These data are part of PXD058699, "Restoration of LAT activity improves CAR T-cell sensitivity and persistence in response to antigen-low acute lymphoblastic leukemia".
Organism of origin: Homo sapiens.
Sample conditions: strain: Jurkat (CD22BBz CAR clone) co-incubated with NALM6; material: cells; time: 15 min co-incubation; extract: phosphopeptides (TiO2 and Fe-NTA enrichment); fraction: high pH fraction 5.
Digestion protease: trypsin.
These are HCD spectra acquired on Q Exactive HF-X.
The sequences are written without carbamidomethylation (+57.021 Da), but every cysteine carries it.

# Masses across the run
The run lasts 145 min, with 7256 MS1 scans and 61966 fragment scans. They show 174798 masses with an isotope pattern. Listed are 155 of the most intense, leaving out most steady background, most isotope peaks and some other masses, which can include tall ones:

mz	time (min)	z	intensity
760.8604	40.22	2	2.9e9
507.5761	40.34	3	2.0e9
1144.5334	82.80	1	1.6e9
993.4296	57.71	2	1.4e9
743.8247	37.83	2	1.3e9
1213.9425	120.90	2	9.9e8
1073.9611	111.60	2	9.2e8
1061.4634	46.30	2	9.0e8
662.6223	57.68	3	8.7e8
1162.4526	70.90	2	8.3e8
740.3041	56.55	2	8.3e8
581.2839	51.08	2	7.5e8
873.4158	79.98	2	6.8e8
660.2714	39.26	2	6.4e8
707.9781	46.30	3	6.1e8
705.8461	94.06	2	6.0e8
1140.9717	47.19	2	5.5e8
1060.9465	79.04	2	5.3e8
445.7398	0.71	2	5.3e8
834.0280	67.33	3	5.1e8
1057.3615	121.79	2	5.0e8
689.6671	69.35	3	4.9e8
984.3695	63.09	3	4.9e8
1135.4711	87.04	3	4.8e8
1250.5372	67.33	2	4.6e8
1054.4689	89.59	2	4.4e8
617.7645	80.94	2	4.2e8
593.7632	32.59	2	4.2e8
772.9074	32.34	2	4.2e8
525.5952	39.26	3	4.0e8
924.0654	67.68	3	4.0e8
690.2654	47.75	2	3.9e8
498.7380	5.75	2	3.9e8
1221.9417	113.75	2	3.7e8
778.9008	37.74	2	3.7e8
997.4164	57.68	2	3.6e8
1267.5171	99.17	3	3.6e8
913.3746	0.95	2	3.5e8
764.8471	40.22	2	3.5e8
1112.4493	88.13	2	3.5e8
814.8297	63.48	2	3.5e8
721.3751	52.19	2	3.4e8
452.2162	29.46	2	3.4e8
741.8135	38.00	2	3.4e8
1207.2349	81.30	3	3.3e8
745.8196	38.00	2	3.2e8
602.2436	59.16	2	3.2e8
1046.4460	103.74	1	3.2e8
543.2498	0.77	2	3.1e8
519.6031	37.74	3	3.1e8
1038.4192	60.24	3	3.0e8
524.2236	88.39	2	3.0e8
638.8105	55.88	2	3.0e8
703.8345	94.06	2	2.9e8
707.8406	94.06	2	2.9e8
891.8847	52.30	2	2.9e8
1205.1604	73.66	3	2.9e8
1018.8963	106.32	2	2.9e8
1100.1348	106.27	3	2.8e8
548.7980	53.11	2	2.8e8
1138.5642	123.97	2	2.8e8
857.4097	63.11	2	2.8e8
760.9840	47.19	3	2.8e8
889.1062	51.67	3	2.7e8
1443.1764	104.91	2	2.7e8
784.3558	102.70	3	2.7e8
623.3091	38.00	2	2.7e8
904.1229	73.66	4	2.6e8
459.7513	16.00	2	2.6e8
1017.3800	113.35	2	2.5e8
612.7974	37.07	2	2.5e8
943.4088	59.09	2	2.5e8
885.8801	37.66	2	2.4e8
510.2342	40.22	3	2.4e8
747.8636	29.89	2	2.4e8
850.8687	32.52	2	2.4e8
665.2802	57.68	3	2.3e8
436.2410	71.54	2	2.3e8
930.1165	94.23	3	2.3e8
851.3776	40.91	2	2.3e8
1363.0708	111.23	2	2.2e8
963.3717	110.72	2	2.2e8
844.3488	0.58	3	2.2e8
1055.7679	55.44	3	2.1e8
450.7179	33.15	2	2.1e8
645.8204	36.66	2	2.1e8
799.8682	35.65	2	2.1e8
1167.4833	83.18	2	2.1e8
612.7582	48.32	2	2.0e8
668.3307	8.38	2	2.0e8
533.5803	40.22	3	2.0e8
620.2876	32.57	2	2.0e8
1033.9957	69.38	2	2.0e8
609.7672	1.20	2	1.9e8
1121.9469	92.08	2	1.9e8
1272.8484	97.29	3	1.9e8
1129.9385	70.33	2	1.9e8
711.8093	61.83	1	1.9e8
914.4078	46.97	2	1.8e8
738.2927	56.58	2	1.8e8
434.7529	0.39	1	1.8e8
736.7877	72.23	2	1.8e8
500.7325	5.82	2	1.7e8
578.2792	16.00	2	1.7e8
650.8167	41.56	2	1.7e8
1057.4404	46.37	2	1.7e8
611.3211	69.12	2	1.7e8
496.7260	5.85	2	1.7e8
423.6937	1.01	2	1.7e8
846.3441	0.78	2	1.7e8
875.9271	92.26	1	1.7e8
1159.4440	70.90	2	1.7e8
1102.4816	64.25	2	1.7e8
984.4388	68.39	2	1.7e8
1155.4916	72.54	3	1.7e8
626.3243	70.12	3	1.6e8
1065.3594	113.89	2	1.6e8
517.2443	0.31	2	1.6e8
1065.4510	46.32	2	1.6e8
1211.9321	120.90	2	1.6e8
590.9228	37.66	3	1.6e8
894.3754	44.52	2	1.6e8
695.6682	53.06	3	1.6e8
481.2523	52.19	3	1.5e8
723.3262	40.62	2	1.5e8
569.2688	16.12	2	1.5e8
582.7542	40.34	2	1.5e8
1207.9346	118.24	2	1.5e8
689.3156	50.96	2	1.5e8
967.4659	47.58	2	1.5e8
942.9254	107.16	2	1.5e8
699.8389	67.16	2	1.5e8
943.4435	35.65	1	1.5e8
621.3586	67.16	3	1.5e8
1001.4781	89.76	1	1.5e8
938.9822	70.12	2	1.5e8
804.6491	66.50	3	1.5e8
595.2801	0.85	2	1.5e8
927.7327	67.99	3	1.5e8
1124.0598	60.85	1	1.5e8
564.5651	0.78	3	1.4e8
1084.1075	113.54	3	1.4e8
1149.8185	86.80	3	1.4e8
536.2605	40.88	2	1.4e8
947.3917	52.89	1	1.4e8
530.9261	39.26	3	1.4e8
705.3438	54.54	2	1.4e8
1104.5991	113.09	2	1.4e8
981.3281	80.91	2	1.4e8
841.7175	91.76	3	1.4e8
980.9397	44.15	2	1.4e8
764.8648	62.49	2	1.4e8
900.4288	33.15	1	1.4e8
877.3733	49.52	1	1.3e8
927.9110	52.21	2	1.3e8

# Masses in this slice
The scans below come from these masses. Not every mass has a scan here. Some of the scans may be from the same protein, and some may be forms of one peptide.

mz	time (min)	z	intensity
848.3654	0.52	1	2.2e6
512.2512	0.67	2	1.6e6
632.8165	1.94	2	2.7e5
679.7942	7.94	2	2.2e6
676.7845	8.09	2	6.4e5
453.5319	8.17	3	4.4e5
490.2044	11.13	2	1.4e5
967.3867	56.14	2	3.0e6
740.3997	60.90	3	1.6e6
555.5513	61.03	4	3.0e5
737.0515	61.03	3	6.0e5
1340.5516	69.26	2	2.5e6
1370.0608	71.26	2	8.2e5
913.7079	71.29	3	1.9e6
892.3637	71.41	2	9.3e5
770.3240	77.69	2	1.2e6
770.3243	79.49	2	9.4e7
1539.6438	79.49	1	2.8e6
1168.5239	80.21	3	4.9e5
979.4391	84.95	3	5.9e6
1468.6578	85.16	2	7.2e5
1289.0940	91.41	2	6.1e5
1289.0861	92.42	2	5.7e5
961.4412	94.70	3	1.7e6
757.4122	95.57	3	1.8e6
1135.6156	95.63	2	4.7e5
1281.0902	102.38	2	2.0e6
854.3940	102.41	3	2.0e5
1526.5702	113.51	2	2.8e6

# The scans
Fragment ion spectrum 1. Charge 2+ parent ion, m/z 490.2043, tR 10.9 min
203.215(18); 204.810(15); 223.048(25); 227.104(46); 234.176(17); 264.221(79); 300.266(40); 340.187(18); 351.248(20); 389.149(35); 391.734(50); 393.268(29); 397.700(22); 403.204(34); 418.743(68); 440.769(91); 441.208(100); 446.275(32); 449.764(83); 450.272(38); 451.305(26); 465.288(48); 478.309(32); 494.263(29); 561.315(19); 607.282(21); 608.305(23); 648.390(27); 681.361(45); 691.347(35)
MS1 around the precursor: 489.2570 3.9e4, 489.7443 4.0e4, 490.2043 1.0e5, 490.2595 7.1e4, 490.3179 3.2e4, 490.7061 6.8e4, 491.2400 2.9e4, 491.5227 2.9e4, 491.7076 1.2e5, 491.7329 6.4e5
Fragment annotation: y3 +AVR[+6.0201] at 351.248, y4 +N at 465.288, y6 +SE at 681.361, y7-H2O 2+ at 397.700, p-H3PO4 2+ at 441.208
Sequences that fit: {"S[+79.9663]MSENAVR[+6.0201]": "65%", "another sequence or form": "35%"}

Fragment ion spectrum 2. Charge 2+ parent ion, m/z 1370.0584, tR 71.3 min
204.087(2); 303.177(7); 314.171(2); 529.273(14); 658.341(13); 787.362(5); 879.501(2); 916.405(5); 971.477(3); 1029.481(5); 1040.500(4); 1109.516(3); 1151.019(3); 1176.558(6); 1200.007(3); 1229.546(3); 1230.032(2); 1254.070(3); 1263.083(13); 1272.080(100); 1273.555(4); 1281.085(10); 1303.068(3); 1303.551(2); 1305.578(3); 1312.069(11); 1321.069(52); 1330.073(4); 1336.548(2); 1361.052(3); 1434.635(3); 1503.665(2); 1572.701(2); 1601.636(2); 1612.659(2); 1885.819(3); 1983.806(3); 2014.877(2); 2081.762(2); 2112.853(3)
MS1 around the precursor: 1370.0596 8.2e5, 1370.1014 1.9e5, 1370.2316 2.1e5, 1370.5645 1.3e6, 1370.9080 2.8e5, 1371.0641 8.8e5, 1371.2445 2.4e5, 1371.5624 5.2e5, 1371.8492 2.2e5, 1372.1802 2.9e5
Fragment annotation: y2 +QR at 303.177, y4 +PE at 529.273, y6 +EE at 787.362, y7 +E at 916.405, y8 +L at 1029.481, y9 +F at 1176.558, y10 +E at 1305.578, y11 +E at 1434.635, y12 +S[+79.9663] at 1601.636, b6 at 658.341, b9 +PSE at 971.477, b17 at 2081.762, y12-H3PO4 at 1503.665, y20-H3PO4 2+ at 1200.007, b10-H3PO4 at 1040.500, b12-H3PO4 at 1336.548, b14-H3PO4 at 1612.659, b17-H3PO4 at 1983.806, b18-H3PO4 at 2112.853, p-H3PO4 2+ at 1321.069, p-H2O 2+ at 1361.052
Sequences that fit: {"LESTARPSES[+79.9663]S[+79.9663]EEFLEEEPEQR": "95%"}

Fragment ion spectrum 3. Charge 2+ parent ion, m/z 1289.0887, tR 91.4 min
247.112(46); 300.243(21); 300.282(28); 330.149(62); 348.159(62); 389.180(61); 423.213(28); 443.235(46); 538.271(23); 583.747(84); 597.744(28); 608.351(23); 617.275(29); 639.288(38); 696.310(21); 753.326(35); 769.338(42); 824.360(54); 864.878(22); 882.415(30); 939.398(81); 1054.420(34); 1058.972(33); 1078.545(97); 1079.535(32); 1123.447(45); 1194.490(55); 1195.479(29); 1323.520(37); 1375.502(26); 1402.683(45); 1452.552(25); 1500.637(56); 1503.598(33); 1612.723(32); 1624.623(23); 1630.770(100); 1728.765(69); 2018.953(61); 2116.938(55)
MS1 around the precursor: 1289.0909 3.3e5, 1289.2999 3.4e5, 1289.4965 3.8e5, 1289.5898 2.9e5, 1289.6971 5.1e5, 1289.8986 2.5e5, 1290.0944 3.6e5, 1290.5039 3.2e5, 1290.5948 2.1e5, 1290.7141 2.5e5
Fragment annotation: y5 at 538.271, y7 +CA at 769.338, y8 +I at 882.415, y10 +PV at 1078.545, y16 at 1728.765, y16 2+ at 864.878, y19 +PYQ at 2116.938, y19 2+ at 1058.972, b2 +VM[+15.9949] at 247.112, b3 +T at 348.159, y14-H3PO4 at 1402.683, y16-H3PO4 at 1630.770, y19-H3PO4 at 2018.953, b3-H2O at 330.149, b4-H2O at 443.235, int(PYQ) at 389.180, int(PYQPM) at 617.275
Sequences that fit: {"VM[+15.9949]TIPYQPMPASS[+79.9663]PVICAGGQDR[+6.0201]": "75%", "VM[+15.9949]TIPYQPMPAS[+79.9663]SPVICAGGQDR[+6.0201]": "10%"}
These differ only in where the modification sits.

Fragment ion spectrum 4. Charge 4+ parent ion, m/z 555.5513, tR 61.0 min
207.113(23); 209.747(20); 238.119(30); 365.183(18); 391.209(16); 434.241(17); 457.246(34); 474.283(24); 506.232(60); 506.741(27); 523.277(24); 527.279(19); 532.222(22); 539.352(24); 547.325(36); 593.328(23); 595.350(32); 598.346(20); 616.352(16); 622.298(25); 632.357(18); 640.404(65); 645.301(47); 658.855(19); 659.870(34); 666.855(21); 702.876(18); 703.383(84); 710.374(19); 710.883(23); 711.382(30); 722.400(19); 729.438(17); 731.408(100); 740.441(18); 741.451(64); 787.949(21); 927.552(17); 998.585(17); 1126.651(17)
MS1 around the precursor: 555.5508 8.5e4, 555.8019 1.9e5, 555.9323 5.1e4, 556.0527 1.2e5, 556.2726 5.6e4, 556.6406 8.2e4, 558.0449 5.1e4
Fragment annotation: y4 at 539.352, y5 +T at 640.404, y6 +T at 741.451, y8 +SV at 927.552, y9 +A at 998.585, y10 +Q at 1126.651, y11 2+ +H at 632.357, y13 2+ +PT at 731.408, y14 2+ +I at 787.949, y19 4+ at 527.279, b6 at 645.301, y13-H2O 2+ at 722.400, b6-H3PO4 at 547.325, int(PS[+79.9663]APV) at 532.222, int(PTHQAS) at 622.298
Sequences that fit: {"IPS[+79.9663]APVIPTHQASVTTER[+6.0201]PK[+4.0251]": "90%"}

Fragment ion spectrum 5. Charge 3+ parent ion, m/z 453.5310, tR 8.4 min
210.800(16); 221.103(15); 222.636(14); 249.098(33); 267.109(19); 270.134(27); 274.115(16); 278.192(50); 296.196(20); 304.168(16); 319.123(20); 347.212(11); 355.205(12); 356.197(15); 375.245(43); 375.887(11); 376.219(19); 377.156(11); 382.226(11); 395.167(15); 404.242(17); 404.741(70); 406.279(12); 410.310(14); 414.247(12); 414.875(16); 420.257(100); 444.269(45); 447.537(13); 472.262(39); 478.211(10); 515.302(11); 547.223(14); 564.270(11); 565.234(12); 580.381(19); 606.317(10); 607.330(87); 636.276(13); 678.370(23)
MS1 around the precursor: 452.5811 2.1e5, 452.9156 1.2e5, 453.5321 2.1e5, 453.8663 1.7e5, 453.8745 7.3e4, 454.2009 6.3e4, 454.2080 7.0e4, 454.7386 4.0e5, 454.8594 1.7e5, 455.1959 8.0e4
Fragment annotation: y2 +PR[+6.0201] at 278.192, y3 +P at 375.245, b2 +EH at 267.109, b3 +Q at 395.167, y4-H3PO4 at 444.269, y4-H3PO4 2+ at 222.636, y5-H3PO4 at 607.330, y5-H3PO4 2+ at 304.168, y6-H3PO4 at 678.370, b2-H2O at 249.098, b3-H2O at 377.156, b4-H2O at 478.211, b5-H2O at 565.234, b6-H2O at 636.276, p-H2O 3+ at 447.537
Sequences that fit: {"EHQTSAYS[+79.9663]PPR[+6.0201]": "99%"}

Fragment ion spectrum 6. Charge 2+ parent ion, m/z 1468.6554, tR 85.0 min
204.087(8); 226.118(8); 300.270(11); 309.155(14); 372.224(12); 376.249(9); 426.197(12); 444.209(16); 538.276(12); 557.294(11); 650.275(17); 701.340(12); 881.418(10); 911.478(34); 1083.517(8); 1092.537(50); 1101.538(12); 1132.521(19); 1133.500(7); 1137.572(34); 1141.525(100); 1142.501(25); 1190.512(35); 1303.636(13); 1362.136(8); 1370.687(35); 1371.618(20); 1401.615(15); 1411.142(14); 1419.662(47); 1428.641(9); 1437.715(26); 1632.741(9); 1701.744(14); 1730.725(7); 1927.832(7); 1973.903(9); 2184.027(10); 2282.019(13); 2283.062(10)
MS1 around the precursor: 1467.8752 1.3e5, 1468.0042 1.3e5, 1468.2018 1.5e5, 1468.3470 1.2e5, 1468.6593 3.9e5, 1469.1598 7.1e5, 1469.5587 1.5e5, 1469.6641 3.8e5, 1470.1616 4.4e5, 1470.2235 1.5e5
Fragment annotation: y5 at 538.276, y6 +Y at 701.340, y8 +PI at 911.478, y10 +PE at 1137.572, y12 +PS[+79.9663] at 1401.615, y14 +R[+6.0201]S[+79.9663] at 1730.725, y20 2+ at 1190.512, b5 at 444.209, b6 +I at 557.294, b15 at 1632.741, y12-H3PO4 at 1303.636, y17-H3PO4 at 1973.903, y20-H3PO4 at 2282.019, y20-H3PO4 2+ at 1141.525, b5-H2O at 426.197, b14-H3PO4 at 1437.715, b16-H3PO4 at 1701.744, b18-H3PO4 at 1927.832, p-H3PO4 2+ at 1419.662, int(PPN) at 309.155, int(PPNPED) at 650.275
Sequences that fit: {"TGDLGIPPNPEDR[+6.0201]S[+79.9663]PS[+79.9663]PEPIYNSEGK[+4.0251]": "90%"}

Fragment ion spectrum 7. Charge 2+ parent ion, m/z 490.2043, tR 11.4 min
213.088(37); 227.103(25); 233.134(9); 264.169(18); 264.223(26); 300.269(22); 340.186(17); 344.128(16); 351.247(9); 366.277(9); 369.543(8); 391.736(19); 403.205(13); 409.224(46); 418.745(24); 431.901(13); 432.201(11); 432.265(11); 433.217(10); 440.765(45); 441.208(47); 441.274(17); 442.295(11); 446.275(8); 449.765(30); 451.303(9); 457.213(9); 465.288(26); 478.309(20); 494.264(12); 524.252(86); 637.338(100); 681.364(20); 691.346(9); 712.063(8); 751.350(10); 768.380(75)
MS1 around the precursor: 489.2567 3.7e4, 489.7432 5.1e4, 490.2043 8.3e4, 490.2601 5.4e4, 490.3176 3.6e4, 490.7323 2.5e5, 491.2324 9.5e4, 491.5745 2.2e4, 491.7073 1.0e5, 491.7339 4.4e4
Fragment annotation: y3 +AVR[+6.0201] at 351.247, y4 +N at 465.288, y6 +SE at 681.364, p-H3PO4 2+ at 441.208
Sequences that fit: {"S[+79.9663]MSENAVR[+6.0201]": "60%", "another sequence or form": "40%"}

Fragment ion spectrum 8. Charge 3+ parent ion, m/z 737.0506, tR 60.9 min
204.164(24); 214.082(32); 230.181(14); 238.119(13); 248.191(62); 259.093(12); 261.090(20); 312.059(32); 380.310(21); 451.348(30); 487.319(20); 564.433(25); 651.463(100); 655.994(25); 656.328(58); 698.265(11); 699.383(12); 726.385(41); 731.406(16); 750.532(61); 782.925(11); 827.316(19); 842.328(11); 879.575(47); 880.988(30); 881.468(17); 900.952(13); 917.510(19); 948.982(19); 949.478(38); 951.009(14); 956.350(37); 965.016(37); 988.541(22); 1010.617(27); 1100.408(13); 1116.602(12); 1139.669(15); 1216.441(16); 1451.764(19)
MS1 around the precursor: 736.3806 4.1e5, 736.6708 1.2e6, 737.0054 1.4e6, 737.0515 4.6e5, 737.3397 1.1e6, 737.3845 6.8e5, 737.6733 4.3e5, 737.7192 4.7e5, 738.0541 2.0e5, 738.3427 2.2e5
Compared with scan 4, the neutral mass is about 10.05 Da lighter. Moved by the same mass, divided by the ion's charge: that scan's y6 to 731.406, y8 to 917.510, y9 to 988.541, y10 to 1116.602, y13 2+ to 726.385.
Fragment annotation: y6 at 731.406, y8 +SV at 917.510, y9 +A at 988.541, y10 +Q at 1116.602, y13 +PTH at 1451.764, y13 2+ at 726.385, y14 2+ +I at 782.925, y16 2+ +PV at 880.988, y18-H3PO4 2+ at 951.009
Sequences that fit: {"IPS[+79.9663]APVIPTHQASVTTERPK": "90%"}

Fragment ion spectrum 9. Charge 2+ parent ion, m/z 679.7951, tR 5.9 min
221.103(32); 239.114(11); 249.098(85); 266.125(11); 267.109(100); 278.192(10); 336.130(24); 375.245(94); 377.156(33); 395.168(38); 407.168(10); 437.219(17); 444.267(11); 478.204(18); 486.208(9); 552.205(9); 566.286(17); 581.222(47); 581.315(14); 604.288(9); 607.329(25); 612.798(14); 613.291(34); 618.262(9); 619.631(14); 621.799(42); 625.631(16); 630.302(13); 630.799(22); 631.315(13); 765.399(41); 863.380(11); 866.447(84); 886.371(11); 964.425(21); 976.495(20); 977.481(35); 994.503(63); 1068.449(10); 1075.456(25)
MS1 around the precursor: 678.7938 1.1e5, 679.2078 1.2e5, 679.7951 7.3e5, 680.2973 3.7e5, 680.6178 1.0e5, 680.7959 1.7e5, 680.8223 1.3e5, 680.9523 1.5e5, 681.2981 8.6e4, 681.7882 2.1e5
The same neutral mass as scan 5, at another charge, but 3 min earlier. Shared peaks include that scan's b2, b3, y2 and y3.
Fragment annotation: y2 +PR[+6.0201] at 278.192, y3 +P at 375.245, y7 at 863.380, y8 +T at 964.425, b2 +EH at 267.109, b3 +Q at 395.168, y4-H3PO4 at 444.267, y5-H3PO4 at 607.329, y7-H3PO4 at 765.399, y8-H3PO4 at 866.447, y9-H3PO4 at 994.503, y9-NH3 at 1075.456, y10-H3PO4 2+ at 566.286, b2-H2O at 249.098, b3-H2O at 377.156, b4-H2O at 478.204, b8-H3PO4 at 886.371, b10-NH3 2+ at 581.222, a2 at 239.114, int(HQ) at 266.125
Sequences that fit: {"EHQTSAYS[+79.9663]PPR[+6.0201]": "98%"}

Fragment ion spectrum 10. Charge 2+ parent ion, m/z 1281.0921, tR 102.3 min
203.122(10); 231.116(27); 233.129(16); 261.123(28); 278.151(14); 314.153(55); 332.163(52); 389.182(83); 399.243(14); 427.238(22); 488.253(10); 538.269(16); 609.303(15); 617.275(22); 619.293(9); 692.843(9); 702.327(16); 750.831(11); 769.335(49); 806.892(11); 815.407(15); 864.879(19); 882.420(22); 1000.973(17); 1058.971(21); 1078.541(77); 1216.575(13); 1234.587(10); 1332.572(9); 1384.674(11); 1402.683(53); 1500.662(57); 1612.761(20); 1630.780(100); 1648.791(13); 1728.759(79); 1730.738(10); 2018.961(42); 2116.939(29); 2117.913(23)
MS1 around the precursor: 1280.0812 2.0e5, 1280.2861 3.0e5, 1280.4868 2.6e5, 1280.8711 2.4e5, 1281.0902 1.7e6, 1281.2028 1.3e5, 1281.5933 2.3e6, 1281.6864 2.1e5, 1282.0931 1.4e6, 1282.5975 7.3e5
Fragment annotation: y5 at 538.269, y6 +A at 609.303, y7 +C at 769.335, y8 +I at 882.420, y10 +PV at 1078.541, y12 +SS[+79.9663] at 1332.572, y14 +PA at 1500.662, y14 2+ at 750.831, y16 +PM at 1728.759, y16 2+ at 864.879, y19 +PYQ at 2116.939, y19 2+ at 1058.971, b2 +VM at 231.116, b3 +T at 332.163, y12-H3PO4 at 1234.587, y14-H3PO4 at 1402.683, y16-H3PO4 at 1630.780, y19-H3PO4 at 2018.961, b3-H2O at 314.153, b4-H2O at 427.238, b7-H2O at 815.407, a2 at 203.122, int(PY-CO) at 233.129, int(PY) at 261.123, int(PYQ) at 389.182, int(PYQPM) at 617.275
Sequences that fit: {"VMTIPYQPMPASS[+79.9663]PVICAGGQDR[+6.0201]": "85%", "VMTIPYQPMPAS[+79.9663]SPVICAGGQDR[+6.0201]": "10%"}
These differ only in where the modification sits.

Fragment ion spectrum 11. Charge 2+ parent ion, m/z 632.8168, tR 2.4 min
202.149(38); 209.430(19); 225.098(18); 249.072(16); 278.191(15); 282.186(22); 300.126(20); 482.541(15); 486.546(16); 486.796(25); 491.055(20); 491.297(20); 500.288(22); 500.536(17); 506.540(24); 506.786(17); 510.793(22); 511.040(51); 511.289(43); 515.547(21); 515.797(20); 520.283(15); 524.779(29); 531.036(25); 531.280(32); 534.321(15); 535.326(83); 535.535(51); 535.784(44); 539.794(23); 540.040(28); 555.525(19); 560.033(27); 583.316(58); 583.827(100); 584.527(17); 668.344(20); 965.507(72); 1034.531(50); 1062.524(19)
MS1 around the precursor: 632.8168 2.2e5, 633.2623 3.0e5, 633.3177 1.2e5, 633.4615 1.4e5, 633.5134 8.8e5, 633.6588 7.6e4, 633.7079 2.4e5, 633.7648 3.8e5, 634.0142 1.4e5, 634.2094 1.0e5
Fragment annotation: y6 at 668.344, y9 +PSL at 965.507, b2 +K[+4.0251]S[+79.9663] at 300.126, y10-H3PO4 at 1034.531, b2-H3PO4 at 202.149, p-H3PO4 2+ at 583.827
Sequences that fit: {"K[+4.0251]S[+79.9663]PSLTEASEK[+4.0251]": "50%", "another sequence or form": "50%"}

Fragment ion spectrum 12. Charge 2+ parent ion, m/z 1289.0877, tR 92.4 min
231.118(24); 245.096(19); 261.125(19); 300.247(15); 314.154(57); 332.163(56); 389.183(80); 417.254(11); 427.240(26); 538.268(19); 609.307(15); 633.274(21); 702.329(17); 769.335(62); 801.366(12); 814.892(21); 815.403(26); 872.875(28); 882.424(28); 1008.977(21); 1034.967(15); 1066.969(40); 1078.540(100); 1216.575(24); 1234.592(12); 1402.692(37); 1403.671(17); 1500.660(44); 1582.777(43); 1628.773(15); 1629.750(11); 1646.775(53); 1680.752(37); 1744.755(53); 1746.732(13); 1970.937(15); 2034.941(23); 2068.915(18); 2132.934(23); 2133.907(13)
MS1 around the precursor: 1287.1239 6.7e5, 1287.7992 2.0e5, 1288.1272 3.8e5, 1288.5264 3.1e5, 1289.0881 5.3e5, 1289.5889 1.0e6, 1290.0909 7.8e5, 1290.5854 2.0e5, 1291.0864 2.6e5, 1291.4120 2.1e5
Compared with scan 10, the neutral mass is about 15.99 Da heavier. Recurring here: scan 10's b2, b3, y5, y6, y7, y8, y10 and y14. Shifted by that mass, divided by the ion's charge: scan 10's y16 to 1744.755, y16 2+ to 872.875, y19 to 2132.934, y19 2+ to 1066.969.
Fragment annotation: y5 at 538.268, y6 +A at 609.307, y7 +C at 769.335, y8 +I at 882.424, y10 +PV at 1078.540, y14 at 1500.660, y16 +PM[+15.9949] at 1744.755, y16 2+ at 872.875, y19 +PYQ at 2132.934, y19 2+ at 1066.969, b2 +VM at 231.118, b3 +T at 332.163, y12-H3PO4 at 1234.592, y14-H3PO4 at 1402.692, y16-H3PO4 at 1646.775, y16-CH4SO at 1680.752, y19-H3PO4 at 2034.941, y19-CH4SO 2+ at 1034.967, b3-H2O at 314.154, b4-H2O at 427.240, b7-H2O at 815.403, int(PM[+15.9949]) at 245.096, int(PY) at 261.125, int(PYQ) at 389.183, int(PYQPM[+15.9949]) at 633.274
Sequences that fit: {"VMTIPYQPM[+15.9949]PASS[+79.9663]PVICAGGQDR[+6.0201]": "85%", "VMTIPYQPM[+15.9949]PAS[+79.9663]SPVICAGGQDR[+6.0201]": "10%"}
These differ only in where the modification sits.

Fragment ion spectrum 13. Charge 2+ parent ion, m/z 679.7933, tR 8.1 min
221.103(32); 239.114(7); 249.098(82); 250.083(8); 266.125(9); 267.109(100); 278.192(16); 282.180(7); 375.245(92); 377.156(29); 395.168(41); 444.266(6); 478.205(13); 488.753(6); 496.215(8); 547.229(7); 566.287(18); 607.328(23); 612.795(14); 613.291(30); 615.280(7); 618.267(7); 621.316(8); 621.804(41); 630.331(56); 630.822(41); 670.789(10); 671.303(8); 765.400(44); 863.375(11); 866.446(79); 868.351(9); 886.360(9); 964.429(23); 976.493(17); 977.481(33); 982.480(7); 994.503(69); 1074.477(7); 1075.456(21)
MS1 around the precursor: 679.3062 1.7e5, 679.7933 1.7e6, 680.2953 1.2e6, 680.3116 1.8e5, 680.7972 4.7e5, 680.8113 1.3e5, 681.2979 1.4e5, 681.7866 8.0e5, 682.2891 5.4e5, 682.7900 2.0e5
Same neutral mass as scan 5, in a different charge state and at about the same time. Recurring here: that scan's b2, b3, y2 and y3.
Fragment annotation: y2 +PR[+6.0201] at 278.192, y3 +P at 375.245, y7 at 863.375, y8 +T at 964.429, y10 2+ +HQ at 615.280, b2 +EH at 267.109, b3 +Q at 395.168, b4 +T at 496.215, y4-H3PO4 at 444.266, y5-H3PO4 at 607.328, y7-H3PO4 at 765.400, y8-H3PO4 at 866.446, y9-H3PO4 at 994.503, y9-H2O at 1074.477, y9-NH3 at 1075.456, y10-H3PO4 2+ at 566.287, b2-H2O at 249.098, b3-H2O at 377.156, b4-H2O at 478.205, a2 at 239.114, p-H2O 2+ at 670.789, int(HQ) at 266.125
Sequences that fit: {"EHQTSAYS[+79.9663]PPR[+6.0201]": "98%"}

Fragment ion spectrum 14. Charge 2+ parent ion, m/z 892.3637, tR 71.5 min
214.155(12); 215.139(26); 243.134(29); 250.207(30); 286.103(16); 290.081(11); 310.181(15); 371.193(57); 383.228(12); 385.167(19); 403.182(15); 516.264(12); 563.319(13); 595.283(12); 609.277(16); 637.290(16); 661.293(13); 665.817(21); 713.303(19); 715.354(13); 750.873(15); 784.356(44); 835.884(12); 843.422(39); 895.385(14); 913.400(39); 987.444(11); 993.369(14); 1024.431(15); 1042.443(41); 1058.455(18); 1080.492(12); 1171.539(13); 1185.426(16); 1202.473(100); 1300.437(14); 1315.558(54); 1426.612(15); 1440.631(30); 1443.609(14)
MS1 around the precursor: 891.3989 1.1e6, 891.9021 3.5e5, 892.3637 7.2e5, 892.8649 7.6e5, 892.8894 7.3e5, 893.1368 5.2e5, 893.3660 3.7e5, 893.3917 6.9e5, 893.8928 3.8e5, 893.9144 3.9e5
Fragment annotation: y2 +ER[+6.0201] at 310.181, y9 at 1300.437, b2 +LE at 243.134, b3 +Q at 371.193, y5-H3PO4 at 637.290, y6-H3PO4 at 784.356, y7-H3PO4 at 913.400, y7-H2O at 993.369, y8-H3PO4 at 1042.443, y9-H3PO4 at 1202.473, y10-H3PO4 at 1315.558, y11-H3PO4 at 1443.609, a2 at 215.139, int(CE) at 290.081
Sequences that fit: {"LEQLCEEFS[+79.9663]EEER[+6.0201]": "99%"}

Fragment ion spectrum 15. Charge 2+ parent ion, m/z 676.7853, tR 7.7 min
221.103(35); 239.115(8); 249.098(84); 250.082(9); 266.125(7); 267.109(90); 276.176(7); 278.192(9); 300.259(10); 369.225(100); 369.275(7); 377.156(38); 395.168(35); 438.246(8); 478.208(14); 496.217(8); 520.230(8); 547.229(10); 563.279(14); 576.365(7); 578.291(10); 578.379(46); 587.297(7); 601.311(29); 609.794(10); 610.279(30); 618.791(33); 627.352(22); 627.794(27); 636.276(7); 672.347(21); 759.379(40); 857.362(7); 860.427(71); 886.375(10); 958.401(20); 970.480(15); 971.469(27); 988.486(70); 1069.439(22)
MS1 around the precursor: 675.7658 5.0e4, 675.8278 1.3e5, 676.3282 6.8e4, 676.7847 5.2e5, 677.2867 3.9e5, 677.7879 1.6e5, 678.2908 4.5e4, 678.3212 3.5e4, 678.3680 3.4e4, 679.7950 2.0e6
Relative to scan 5, the neutral mass is about 6.02 Da lighter. Shared peaks include that scan's b2 and b3. Moved by the same mass: that scan's y3 to 369.225.
Fragment annotation: y3 +PPR at 369.225, y7 at 857.362, y8 +T at 958.401, b2 +EH at 267.109, b3 +Q at 395.168, b4 +T at 496.217, y4-H3PO4 at 438.246, y5-H3PO4 at 601.311, y6-H3PO4 at 672.347, y7-H3PO4 at 759.379, y8-H3PO4 at 860.427, y9-H3PO4 at 988.486, y9-NH3 at 1069.439, y10-H3PO4 2+ at 563.279, b2-H2O at 249.098, b3-H2O at 377.156, b4-H2O at 478.208, b6-H2O at 636.276, b8-H3PO4 at 886.375, a2 at 239.115, p-H3PO4 2+ at 627.794, int(HQ) at 266.125
Sequences that fit: {"EHQTSAYS[+79.9663]PPR": "99%"}

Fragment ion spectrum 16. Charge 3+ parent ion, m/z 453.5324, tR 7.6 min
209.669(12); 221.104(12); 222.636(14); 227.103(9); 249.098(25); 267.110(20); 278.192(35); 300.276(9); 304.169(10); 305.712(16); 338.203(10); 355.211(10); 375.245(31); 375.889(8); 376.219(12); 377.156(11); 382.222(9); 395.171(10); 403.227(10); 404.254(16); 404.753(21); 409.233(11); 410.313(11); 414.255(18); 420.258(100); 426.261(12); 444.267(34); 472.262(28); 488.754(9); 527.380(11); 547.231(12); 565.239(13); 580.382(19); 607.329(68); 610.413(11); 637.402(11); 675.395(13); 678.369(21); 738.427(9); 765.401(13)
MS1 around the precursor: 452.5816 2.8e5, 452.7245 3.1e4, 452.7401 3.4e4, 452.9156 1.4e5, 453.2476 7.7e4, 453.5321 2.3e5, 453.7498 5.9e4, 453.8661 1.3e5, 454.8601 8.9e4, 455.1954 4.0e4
The same neutral mass as scan 9, at another charge, but 2 min later. Shared peaks include that scan's b2, b3, y2 and y3.
Fragment annotation: y2 +PR[+6.0201] at 278.192, y3 +P at 375.245, b2 +EH at 267.110, b3 +Q at 395.171, y4-H3PO4 at 444.267, y4-H3PO4 2+ at 222.636, y5-H3PO4 at 607.329, y5-H3PO4 2+ at 304.169, y6-H3PO4 at 678.369, y7-H3PO4 at 765.401, b2-H2O at 249.098, b3-H2O at 377.156, b5-H2O at 565.239
Sequences that fit: {"EHQTSAYS[+79.9663]PPR[+6.0201]": "55%", "another sequence or form": "45%"}

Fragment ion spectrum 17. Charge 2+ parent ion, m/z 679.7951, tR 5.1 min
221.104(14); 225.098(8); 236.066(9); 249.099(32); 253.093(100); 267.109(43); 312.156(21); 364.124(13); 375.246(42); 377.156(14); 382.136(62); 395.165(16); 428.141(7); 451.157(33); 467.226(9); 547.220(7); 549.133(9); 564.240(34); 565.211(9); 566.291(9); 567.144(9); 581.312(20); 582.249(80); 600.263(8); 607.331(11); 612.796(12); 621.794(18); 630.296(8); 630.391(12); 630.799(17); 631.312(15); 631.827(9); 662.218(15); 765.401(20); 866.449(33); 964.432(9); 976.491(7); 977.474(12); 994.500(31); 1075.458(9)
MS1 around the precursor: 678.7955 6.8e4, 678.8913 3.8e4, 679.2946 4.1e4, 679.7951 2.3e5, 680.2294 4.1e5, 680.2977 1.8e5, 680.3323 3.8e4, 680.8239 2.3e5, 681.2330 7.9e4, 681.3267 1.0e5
The same precursor as scan 9. Shared peaks include scan 9's b2, b3, y3 and y8.
Fragment annotation: y3 +PPR[+6.0201] at 375.246, y8 at 964.432, b2 +EH at 267.109, b3 +Q at 395.165, y5-H3PO4 at 607.331, y7-H3PO4 at 765.401, y8-H3PO4 at 866.449, y9-H3PO4 at 994.500, y9-NH3 at 1075.458, y10-H3PO4 2+ at 566.291, b2-H2O at 249.099, b3-H2O at 377.156, p-H3PO4 2+ at 630.799
Sequences that fit: {"EHQTSAYS[+79.9663]PPR[+6.0201]": "95%"}

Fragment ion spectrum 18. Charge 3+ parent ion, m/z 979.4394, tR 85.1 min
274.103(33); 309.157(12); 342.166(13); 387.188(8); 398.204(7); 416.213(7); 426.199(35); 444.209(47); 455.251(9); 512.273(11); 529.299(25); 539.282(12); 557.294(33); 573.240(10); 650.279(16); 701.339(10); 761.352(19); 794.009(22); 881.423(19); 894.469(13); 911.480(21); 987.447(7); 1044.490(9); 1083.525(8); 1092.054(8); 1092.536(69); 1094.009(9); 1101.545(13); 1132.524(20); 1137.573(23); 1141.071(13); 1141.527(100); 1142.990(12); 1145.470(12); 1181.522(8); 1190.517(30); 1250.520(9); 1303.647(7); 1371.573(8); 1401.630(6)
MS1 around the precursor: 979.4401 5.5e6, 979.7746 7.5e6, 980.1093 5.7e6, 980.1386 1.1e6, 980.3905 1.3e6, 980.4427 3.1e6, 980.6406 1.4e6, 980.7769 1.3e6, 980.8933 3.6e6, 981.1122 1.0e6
The same neutral mass as scan 6, at another charge and at about the same time. Recurring here: scan 6's b5, b6, y6, y8, y10, y12 and y20 2+.
Fragment annotation: y6 at 701.339, y8 +PI at 911.480, y10 +PE at 1137.573, y12 +PS[+79.9663] at 1401.630, y20 2+ at 1190.517, b3 +TGD at 274.103, b4 +L at 387.188, b5 +G at 444.209, b6 +I at 557.294, y6-H2O 2+ at 342.166, y12-H3PO4 at 1303.647, y17-H3PO4 2+ at 987.447, y20-H3PO4 2+ at 1141.527, b5-H2O at 426.199, b6-H2O at 539.282, a5 at 416.213, a6 at 529.299, int(PPN) at 309.157, int(PPNPED) at 650.279
Sequences that fit: {"TGDLGIPPNPEDR[+6.0201]S[+79.9663]PS[+79.9663]PEPIYNSEGK[+4.0251]": "90%"}

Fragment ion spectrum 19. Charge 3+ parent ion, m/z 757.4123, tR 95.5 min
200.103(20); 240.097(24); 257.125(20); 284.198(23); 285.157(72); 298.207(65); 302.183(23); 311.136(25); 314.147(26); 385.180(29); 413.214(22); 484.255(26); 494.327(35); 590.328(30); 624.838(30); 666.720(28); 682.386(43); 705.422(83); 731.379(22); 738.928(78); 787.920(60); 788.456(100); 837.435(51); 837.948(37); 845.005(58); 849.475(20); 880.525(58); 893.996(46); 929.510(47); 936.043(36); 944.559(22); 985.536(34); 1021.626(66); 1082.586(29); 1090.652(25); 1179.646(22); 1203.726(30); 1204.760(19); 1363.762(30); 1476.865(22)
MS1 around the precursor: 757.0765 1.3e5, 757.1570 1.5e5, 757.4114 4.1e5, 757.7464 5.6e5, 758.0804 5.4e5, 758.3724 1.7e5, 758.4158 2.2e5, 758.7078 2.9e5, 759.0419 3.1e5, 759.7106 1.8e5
Fragment annotation: y2 +FK[+4.0251] at 298.207, y4 +PV at 494.327, y6 +PN at 705.422, y9 +PSK[+4.0251] at 1021.626, y12 2+ +CIS[+79.9663] at 731.379, y13 2+ +L at 787.920, y14 2+ +V at 837.435, y15 2+ +I at 893.996, y16 2+ +A at 929.510, b3 +VGQ at 285.157, b4 +Q at 413.214, b5 +A at 484.255, b10 at 1082.586, y10-H3PO4 at 1090.652, y11-H3PO4 at 1203.726, y12-H3PO4 at 1363.762, y12-H3PO4 2+ at 682.386, y13-H3PO4 at 1476.865, y13-H3PO4 2+ at 738.928, y14-H3PO4 2+ at 788.456, y15-H3PO4 2+ at 845.005, y16-H3PO4 2+ at 880.525, y17-H3PO4 2+ at 944.559, int(QA) at 200.103, int(QQ) at 257.125, int(AIV) at 284.198, int(GQQ) at 314.147, int(GQQA) at 385.180
Sequences that fit: {"VGQQAIVLCIS[+79.9663]PSK[+4.0251]PNPVFK[+4.0251]": "99%"}

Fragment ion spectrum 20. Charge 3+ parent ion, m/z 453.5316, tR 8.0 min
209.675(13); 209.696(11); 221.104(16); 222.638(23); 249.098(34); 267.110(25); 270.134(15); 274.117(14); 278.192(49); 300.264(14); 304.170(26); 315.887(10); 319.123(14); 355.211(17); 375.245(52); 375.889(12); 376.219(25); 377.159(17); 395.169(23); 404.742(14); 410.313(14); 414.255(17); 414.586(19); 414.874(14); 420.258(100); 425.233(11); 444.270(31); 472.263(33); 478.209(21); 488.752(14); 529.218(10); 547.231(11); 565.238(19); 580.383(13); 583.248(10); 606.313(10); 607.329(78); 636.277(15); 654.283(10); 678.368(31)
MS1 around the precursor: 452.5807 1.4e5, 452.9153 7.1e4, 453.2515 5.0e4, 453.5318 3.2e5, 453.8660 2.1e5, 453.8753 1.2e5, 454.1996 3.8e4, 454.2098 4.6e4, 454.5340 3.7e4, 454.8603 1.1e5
The same neutral mass as scan 13, at another charge and at about the same time. The peaks in common include that scan's b2, b3, y2 and y3.
Fragment annotation: y2 +PR[+6.0201] at 278.192, y3 +P at 375.245, b2 +EH at 267.110, b3 +Q at 395.169, b5 +TS at 583.248, b6 +A at 654.283, y4-H3PO4 at 444.270, y4-H3PO4 2+ at 222.638, y5-H3PO4 at 607.329, y5-H3PO4 2+ at 304.170, y6-H3PO4 at 678.368, b2-H2O at 249.098, b3-H2O at 377.159, b4-H2O at 478.209, b5-H2O at 565.238, b6-H2O at 636.277
Sequences that fit: {"EHQTSAYS[+79.9663]PPR[+6.0201]": "99%"}

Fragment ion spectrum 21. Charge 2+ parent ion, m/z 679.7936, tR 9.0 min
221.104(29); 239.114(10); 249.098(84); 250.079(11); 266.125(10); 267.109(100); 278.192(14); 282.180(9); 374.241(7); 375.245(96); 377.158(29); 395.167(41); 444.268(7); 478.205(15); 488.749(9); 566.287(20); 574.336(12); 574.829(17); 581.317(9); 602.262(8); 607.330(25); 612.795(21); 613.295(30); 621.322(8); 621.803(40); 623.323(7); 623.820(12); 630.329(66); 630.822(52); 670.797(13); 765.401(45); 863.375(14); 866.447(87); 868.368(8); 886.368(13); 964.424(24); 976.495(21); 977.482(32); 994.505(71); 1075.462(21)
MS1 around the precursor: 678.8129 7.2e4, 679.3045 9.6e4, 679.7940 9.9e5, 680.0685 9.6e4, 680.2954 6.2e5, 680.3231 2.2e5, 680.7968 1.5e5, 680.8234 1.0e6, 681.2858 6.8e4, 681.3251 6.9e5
Same neutral mass as scan 20, in a different charge state. The peaks in common include that scan's b2, b3, y2 and y3.
Fragment annotation: y2 +PR[+6.0201] at 278.192, y3 +P at 375.245, y7 at 863.375, y8 +T at 964.424, b2 +EH at 267.109, b3 +Q at 395.167, y4-H3PO4 at 444.268, y5-H3PO4 at 607.330, y7-H3PO4 at 765.401, y8-H3PO4 at 866.447, y9-H3PO4 at 994.505, y9-NH3 at 1075.462, y10-H3PO4 2+ at 566.287, b2-H2O at 249.098, b3-H2O at 377.158, b4-H2O at 478.205, b8-H3PO4 at 886.368, a2 at 239.114, p-H2O 2+ at 670.797, int(HQ) at 266.125
Sequences that fit: {"EHQTSAYS[+79.9663]PPR[+6.0201]": "99%"}

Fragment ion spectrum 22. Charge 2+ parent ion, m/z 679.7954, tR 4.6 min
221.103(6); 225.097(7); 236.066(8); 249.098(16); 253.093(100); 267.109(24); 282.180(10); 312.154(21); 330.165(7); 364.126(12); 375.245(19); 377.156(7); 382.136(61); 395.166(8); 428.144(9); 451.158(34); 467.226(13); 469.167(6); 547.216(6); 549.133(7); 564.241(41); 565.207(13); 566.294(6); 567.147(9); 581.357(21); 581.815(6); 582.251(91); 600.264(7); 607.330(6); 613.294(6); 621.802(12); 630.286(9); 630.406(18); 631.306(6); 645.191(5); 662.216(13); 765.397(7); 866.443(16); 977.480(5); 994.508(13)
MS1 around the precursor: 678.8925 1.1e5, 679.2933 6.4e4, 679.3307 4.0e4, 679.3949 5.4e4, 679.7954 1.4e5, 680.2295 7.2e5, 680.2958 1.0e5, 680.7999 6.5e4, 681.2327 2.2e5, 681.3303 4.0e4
Same precursor as scan 9. The peaks in common include scan 9's b2, b3 and y3.
Fragment annotation: y3 +PPR[+6.0201] at 375.245, b2 +EH at 267.109, b3 +Q at 395.166, y5-H3PO4 at 607.330, y7-H3PO4 at 765.397, y8-H3PO4 at 866.443, y9-H3PO4 at 994.508, y10-H3PO4 2+ at 566.294, b2-H2O at 249.098, b3-H2O at 377.156
Sequences that fit: {"EHQTSAYS[+79.9663]PPR[+6.0201]": "75%", "EHQTS[+79.9663]AYSPPR[+6.0201]": "10%", "another sequence or form": "15%"}
These differ only in where the modification sits.

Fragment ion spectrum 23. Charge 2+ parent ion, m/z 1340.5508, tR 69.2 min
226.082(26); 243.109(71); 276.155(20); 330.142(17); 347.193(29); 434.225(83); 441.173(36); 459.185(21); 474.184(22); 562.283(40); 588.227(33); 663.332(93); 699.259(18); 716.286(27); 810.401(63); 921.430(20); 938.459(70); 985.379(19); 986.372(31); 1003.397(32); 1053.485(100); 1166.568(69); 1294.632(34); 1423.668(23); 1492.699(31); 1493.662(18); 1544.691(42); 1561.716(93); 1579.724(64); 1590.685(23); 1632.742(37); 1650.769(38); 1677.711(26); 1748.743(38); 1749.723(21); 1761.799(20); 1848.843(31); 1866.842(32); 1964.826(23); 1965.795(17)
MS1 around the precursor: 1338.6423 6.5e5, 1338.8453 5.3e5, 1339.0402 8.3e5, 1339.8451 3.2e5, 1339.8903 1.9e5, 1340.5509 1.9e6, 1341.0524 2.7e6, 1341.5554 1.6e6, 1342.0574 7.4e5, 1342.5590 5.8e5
Fragment annotation: y2 +EK at 276.155, y3 +A at 347.193, y4 +S at 434.225, y5 +Q at 562.283, y6 +T at 663.332, y7 +F at 810.401, y8 +Q at 938.459, y9 +D at 1053.485, y10 +L at 1166.568, y11 +Q at 1294.632, y12 +E at 1423.668, y13 +S[+79.9663] at 1590.685, y14 +S at 1677.711, y15 +A at 1748.743, y17 +SE at 1964.826, b2 +NQ at 243.109, b3 +S at 330.142, b4 +E at 459.185, b5 +E at 588.227, b6 +Q at 716.286, b9 +SEA at 1003.397, y8-NH3 at 921.430, y13-H3PO4 at 1492.699, y14-H3PO4 at 1579.724, y15-H3PO4 at 1650.769, y17-H3PO4 at 1866.842, b2-NH3 at 226.082, b4-H2O at 441.173, b6-NH3 at 699.259, b9-H2O at 985.379, b9-NH3 at 986.372, int(QSEE) at 474.184
Sequences that fit: {"NQSEEQSEASS[+79.9663]EQLDQFTQSAEK": "90%", "NQSEEQSEAS[+79.9663]SEQLDQFTQSAEK": "5%"}
These differ only in where the modification sits.

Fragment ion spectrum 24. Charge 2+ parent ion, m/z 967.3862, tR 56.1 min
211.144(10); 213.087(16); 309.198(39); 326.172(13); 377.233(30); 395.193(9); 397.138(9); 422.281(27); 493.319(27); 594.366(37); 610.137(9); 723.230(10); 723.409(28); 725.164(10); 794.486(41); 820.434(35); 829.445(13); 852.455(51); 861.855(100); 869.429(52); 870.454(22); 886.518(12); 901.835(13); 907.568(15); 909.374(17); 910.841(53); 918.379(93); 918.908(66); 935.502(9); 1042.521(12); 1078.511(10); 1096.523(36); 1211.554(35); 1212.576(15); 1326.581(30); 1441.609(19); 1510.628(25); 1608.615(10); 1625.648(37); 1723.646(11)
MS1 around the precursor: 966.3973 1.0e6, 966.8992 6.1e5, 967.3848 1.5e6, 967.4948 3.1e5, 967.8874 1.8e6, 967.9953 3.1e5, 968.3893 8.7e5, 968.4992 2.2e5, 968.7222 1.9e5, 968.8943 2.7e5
Fragment annotation: y2 +QR[+6.0201] at 309.198, y3 +I at 422.281, y4 +A at 493.319, y5 +T at 594.366, y6 +E at 723.409, y7 +E at 852.455, y9 +ED at 1096.523, y10 +D at 1211.554, y11 +D at 1326.581, y12 +D at 1441.609, y13 +S[+79.9663] at 1608.615, y14 +D at 1723.646, y15 2+ +P at 910.841, b2 +LP at 211.144, b3 +D at 326.172, b6 +S[+79.9663]DD at 723.230, y9-H2O at 1078.511, y13-H3PO4 at 1510.628, y14-H3PO4 at 1625.648, y15-H3PO4 2+ at 861.855, y15-H2O 2+ at 901.835, b4-H3PO4 at 395.193, int(PD) at 213.087, int(PDS[+79.9663]DD) at 610.137, int(PDS[+79.9663]DDD) at 725.164
Sequences that fit: {"LPDS[+79.9663]DDDEDEETAIQR[+6.0201]": "99%"}

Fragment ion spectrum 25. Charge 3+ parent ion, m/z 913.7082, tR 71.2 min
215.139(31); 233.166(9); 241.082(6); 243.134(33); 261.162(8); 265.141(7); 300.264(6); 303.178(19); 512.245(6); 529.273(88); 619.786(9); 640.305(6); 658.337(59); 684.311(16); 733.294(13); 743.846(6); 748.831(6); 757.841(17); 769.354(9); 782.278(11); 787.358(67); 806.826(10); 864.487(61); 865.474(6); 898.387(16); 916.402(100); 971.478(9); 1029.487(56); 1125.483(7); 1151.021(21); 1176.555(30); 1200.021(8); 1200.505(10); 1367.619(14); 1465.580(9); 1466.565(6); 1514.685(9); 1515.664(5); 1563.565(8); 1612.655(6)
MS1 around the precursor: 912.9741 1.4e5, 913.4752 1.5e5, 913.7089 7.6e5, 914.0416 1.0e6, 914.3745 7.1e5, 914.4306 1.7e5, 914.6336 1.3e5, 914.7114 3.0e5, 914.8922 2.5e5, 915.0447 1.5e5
Fragment annotation: y2 +QR at 303.178, y4 +PE at 529.273, y4 2+ at 265.141, y6 +EE at 787.358, y7 +E at 916.402, y8 +L at 1029.487, y9 +F at 1176.555, b2 +LE at 243.134, b9 at 971.478, b13 at 1563.565, b13 2+ at 782.278, y4-NH3 at 512.245, y5-H2O at 640.305, y6-H2O at 769.354, y7-H2O at 898.387, b13-H3PO4 at 1465.580, b13-H3PO4 2+ at 733.294, b14-H3PO4 at 1612.655, b14-H3PO4 2+ at 806.826, a2 at 215.139, int(FL-CO) at 233.166, int(FL) at 261.162
Sequences that fit: {"LESTARPSES[+79.9663]S[+79.9663]EEFLEEEPEQR": "50%", "LES[+79.9663]TARPSES[+79.9663]SEEFLEEEPEQR": "5%", "LES[+79.9663]TARPSESS[+79.9663]EEFLEEEPEQR": "5%", "LES[+79.9663]TARPS[+79.9663]ESSEEFLEEEPEQR": "5%", "another sequence or form": "35%"}
These differ only in where the modification sits.

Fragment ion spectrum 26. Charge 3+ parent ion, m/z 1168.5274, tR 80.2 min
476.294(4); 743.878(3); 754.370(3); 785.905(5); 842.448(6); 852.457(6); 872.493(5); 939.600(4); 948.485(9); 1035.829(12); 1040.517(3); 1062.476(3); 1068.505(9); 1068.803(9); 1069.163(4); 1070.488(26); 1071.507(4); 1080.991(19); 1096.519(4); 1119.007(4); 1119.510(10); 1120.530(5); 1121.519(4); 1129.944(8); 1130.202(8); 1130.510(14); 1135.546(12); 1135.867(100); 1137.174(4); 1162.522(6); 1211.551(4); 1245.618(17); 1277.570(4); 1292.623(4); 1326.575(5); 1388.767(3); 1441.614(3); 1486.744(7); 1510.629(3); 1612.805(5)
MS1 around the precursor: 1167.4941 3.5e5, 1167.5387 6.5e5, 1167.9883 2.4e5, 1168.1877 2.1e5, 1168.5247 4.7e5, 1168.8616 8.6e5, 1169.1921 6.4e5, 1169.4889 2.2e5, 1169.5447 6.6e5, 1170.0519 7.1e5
Against scan 24, this peptide measures about 1569.80 Da heavier. Shared peaks include that scan's y7, y9, y10, y11 and y12.
Fragment annotation: y7 at 852.457, y9 +ED at 1096.519, y10 +D at 1211.551, y11 +D at 1326.575, y12 +D at 1441.614, b11 at 1245.618, b13 2+ +YR[+6.0201] at 785.905, b14 2+ +L at 842.448, b16 2+ +PD at 948.485, y4-NH3 at 476.294, y13-H3PO4 at 1510.629, b18-H3PO4 2+ at 1040.517, b18-NH3 2+ at 1080.991, b22-H3PO4 2+ at 1277.570, p-H3PO4 3+ at 1135.867, p-H2O 3+ at 1162.522
Sequences that fit: {"GQDPER[+6.0201]VTLQDYR[+6.0201]LPDS[+79.9663]DDDEDEETAIQR[+6.0201]": "90%"}

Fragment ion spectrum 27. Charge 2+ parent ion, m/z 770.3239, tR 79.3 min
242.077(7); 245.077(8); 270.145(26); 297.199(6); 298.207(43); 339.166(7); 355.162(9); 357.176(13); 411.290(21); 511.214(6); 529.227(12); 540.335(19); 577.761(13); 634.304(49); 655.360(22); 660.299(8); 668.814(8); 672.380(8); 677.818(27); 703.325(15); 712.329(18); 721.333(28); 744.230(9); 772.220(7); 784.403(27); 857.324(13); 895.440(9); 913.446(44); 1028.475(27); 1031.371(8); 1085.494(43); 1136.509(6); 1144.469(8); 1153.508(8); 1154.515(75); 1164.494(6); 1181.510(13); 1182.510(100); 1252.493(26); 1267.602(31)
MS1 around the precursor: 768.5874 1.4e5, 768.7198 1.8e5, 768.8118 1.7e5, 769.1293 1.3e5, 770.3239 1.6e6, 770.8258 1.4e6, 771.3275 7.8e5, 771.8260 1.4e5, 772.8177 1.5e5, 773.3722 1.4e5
Fragment annotation: y2 +FK[+4.0251] at 298.207, y3 +L at 411.290, y4 +E at 540.335, y5 +D at 655.360, y6 +E at 784.403, y7 +E at 913.446, y8 +D at 1028.475, y9 +G at 1085.494, y10 +S[+79.9663] at 1252.493, y7-H2O at 895.440, y10-H3PO4 at 1154.515, y10-H3PO4 2+ at 577.761, y11-H3PO4 at 1267.602, y11-H3PO4 2+ at 634.304, y12-H3PO4 2+ at 677.818, b3-H2O at 270.145, b4-H3PO4 at 357.176, b6-H3PO4 at 529.227, b10-H3PO4 at 1031.371, b11-H3PO4 at 1144.469, p-H3PO4 2+ at 721.333, int(DE) at 245.077
Sequences that fit: {"SSLS[+79.9663]GDEEDELFK[+4.0251]": "99%"}

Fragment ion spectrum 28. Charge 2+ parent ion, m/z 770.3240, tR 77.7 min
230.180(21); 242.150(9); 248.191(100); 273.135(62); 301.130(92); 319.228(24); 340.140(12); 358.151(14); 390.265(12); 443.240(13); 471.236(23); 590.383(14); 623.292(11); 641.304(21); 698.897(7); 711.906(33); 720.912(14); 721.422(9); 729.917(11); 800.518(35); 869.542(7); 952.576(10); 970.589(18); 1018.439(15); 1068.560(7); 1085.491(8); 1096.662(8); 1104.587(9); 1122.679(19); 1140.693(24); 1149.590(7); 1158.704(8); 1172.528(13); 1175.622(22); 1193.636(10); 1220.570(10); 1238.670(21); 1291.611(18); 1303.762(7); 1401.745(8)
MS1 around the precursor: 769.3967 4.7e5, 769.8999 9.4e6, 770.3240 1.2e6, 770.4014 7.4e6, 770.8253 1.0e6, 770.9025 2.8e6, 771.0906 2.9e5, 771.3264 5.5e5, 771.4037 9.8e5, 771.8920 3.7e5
Fragment annotation: y9 at 1085.491, y10 +S at 1172.528
Sequences that fit: {"S[+79.9663]SLSGDEEDELFK[+4.0251]": "35%", "SS[+79.9663]LSGDEEDELFK[+4.0251]": "20%", "another sequence or form": "45%"}
These differ only in where the modification sits.

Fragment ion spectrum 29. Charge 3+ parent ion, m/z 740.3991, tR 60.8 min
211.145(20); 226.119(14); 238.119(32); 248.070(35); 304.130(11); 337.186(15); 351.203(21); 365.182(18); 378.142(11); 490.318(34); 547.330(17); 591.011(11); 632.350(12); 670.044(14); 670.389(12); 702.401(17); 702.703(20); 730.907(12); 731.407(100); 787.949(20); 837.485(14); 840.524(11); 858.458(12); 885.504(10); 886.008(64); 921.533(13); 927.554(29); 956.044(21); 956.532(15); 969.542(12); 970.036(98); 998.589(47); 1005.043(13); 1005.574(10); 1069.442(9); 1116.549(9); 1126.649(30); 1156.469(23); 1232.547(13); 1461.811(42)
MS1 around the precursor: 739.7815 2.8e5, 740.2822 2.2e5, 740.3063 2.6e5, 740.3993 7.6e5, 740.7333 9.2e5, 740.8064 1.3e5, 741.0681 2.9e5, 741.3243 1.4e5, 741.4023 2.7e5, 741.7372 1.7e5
The same neutral mass as scan 4, at another charge and at about the same time. The peaks in common include that scan's y8, y9, y10, y13 2+ and y14 2+.
Fragment annotation: y7 at 840.524, y8 +S at 927.554, y9 +A at 998.589, y10 +Q at 1126.649, y13 +PTH at 1461.811, y13 2+ at 731.407, y14 2+ +I at 787.949, y15 2+ +V at 837.485, y16 2+ +P at 886.008, y17 2+ +A at 921.533, y19 3+ +PS[+79.9663] at 702.703, b2 +IP at 211.145, b3 +S[+79.9663] at 378.142, y18-H3PO4 2+ at 956.044, b4-H3PO4 at 351.203, b6-H3PO4 at 547.330
Sequences that fit: {"IPS[+79.9663]APVIPTHQASVTTER[+6.0201]PK[+4.0251]": "99%"}

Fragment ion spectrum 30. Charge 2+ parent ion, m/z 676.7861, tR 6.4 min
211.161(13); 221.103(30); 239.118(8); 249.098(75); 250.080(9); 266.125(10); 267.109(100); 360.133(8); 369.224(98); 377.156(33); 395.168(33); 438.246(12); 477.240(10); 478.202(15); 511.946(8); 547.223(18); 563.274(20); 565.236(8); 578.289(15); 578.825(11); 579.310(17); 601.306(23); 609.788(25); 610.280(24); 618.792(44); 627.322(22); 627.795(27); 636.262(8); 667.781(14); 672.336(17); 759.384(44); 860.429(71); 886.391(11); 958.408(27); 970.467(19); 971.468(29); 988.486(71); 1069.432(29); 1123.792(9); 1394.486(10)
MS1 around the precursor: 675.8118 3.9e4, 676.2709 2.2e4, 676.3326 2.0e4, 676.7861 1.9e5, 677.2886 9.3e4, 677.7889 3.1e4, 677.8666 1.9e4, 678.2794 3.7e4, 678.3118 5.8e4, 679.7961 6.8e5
Same precursor as scan 15. Recurring here: scan 15's b2, b3, y3 and y8.
Fragment annotation: y3 +PPR at 369.224, y8 at 958.408, b2 +EH at 267.109, b3 +Q at 395.168, y4-H3PO4 at 438.246, y5-H3PO4 at 601.306, y6-H3PO4 at 672.336, y7-H3PO4 at 759.384, y8-H3PO4 at 860.429, y9-H3PO4 at 988.486, y9-NH3 at 1069.432, y10-H3PO4 2+ at 563.274, b2-H2O at 249.098, b3-H2O at 377.156, b4-H2O at 478.202, b5-H2O at 565.236, b6-H2O at 636.262, a2 at 239.118, p-H3PO4 2+ at 627.795, p-H2O 2+ at 667.781, int(HQ) at 266.125
Sequences that fit: {"EHQTSAYS[+79.9663]PPR": "99%"}

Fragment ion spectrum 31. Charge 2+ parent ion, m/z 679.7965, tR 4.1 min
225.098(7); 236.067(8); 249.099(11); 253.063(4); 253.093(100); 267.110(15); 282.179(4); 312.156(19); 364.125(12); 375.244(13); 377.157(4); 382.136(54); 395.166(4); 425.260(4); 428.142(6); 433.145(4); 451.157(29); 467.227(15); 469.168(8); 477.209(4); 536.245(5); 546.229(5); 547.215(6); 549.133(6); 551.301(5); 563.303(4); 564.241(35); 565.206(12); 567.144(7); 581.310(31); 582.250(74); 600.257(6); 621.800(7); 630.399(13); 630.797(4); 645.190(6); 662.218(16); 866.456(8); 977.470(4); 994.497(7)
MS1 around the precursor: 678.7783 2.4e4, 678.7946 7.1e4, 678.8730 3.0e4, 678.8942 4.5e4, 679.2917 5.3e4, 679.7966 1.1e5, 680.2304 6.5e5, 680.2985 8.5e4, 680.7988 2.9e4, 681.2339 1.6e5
Fragment annotation: y3 +PPR[+6.0201] at 375.244, b2 +EH at 267.110, b3 +Q at 395.166, y8-H3PO4 at 866.456, y9-H3PO4 at 994.497, b2-H2O at 249.099, b3-H2O at 377.157, p-H3PO4 2+ at 630.797
Sequences that fit: {"EHQTSAYS[+79.9663]PPR[+6.0201]": "30%", "EHQTS[+79.9663]AYSPPR[+6.0201]": "10%", "EHQT[+79.9663]SAYSPPR[+6.0201]": "5%", "another sequence or form": "55%"}
These differ only in where the modification sits.

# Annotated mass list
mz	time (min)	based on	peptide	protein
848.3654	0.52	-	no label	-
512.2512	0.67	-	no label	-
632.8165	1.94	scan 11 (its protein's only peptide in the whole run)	K[+4.0251]S[+79.9663]PSLTEASEK[+4.0251] (only a guess)	DCLRE1A, if the peptide is right (rests on one peptide)
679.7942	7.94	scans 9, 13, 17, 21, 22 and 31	EHQTSAYS[+79.9663]PPR[+6.0201]	ZFYVE19
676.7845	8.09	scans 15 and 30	EHQTSAYS[+79.9663]PPR	ZFYVE19
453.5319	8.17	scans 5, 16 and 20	EHQTSAYS[+79.9663]PPR[+6.0201]	ZFYVE19
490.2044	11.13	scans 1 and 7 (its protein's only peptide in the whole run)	S[+79.9663]MSENAVR[+6.0201] (uncertain)	MFF, if the peptide is right (rests on one peptide)
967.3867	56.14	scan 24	LPDS[+79.9663]DDDEDEETAIQR[+6.0201]	ZFYVE19
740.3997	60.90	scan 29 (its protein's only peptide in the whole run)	IPS[+79.9663]APVIPTHQASVTTER[+6.0201]PK[+4.0251]	OSBPL7 (rests on one peptide)
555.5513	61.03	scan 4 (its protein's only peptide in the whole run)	IPS[+79.9663]APVIPTHQASVTTER[+6.0201]PK[+4.0251]	OSBPL7 (rests on one peptide)
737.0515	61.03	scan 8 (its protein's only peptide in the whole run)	IPS[+79.9663]APVIPTHQASVTTERPK	OSBPL7 (rests on one peptide)
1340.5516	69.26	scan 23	NQSEEQSEASS[+79.9663]EQLDQFTQSAEK (site uncertain)	FAM169A
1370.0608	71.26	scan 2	LESTARPSES[+79.9663]S[+79.9663]EEFLEEEPEQR	FAM169A
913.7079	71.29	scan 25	LESTARPSES[+79.9663]S[+79.9663]EEFLEEEPEQR (only a guess)	FAM169A, if the peptide is right
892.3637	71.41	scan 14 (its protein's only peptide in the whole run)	LEQLCEEFS[+79.9663]EEER[+6.0201]	GGNBP2 (rests on one peptide)
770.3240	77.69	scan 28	S[+79.9663]SLSGDEEDELFK[+4.0251] (only a guess)	FKBP15, if the peptide is right
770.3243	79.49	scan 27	SSLS[+79.9663]GDEEDELFK[+4.0251]	FKBP15
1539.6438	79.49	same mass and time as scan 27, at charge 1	SSLS[+79.9663]GDEEDELFK[+4.0251]	FKBP15
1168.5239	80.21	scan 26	GQDPER[+6.0201]VTLQDYR[+6.0201]LPDS[+79.9663]DDDEDEETAIQR[+6.0201]	ZFYVE19
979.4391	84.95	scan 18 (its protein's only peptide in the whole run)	TGDLGIPPNPEDR[+6.0201]S[+79.9663]PS[+79.9663]PEPIYNSEGK[+4.0251]	SF1 (rests on one peptide)
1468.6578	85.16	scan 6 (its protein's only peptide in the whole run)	TGDLGIPPNPEDR[+6.0201]S[+79.9663]PS[+79.9663]PEPIYNSEGK[+4.0251]	SF1 (rests on one peptide)
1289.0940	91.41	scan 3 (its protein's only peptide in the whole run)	VM[+15.9949]TIPYQPMPASS[+79.9663]PVICAGGQDR[+6.0201] (site uncertain)	PCBP1 (rests on one peptide)
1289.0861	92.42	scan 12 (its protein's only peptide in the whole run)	VMTIPYQPM[+15.9949]PASS[+79.9663]PVICAGGQDR[+6.0201] (site uncertain)	PCBP1 (rests on one peptide)
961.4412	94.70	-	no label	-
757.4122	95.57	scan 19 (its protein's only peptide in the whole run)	VGQQAIVLCIS[+79.9663]PSK[+4.0251]PNPVFK[+4.0251]	NRF1 (rests on one peptide)
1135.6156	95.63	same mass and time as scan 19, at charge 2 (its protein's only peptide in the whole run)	VGQQAIVLCIS[+79.9663]PSK[+4.0251]PNPVFK[+4.0251]	NRF1 (rests on one peptide)
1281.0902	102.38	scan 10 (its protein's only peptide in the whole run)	VMTIPYQPMPASS[+79.9663]PVICAGGQDR[+6.0201] (site uncertain)	PCBP1 (rests on one peptide)
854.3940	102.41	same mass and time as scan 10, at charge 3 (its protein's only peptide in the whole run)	VMTIPYQPMPASS[+79.9663]PVICAGGQDR[+6.0201] (site uncertain)	PCBP1 (rests on one peptide)
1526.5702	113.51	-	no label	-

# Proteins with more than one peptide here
- Scans 2 and 23: 2 peptides of Soluble lamin-associated protein of 75 kDa (FAM169A, Q9Y6X4). These scans cover residues 369-390 and 609-631 of its 670 residues. Scan 25 may belong here too.
- Scans 5, 9, 13, 15, 17, 20, 21, 22, 24, 26 and 30: 3 peptides of Abscission/NoCut checkpoint regulator (ZFYVE19, Q96K21). These scans cover residues 338-366 and 456-466 of its 471 residues. Scans 16 and 31 may belong here too.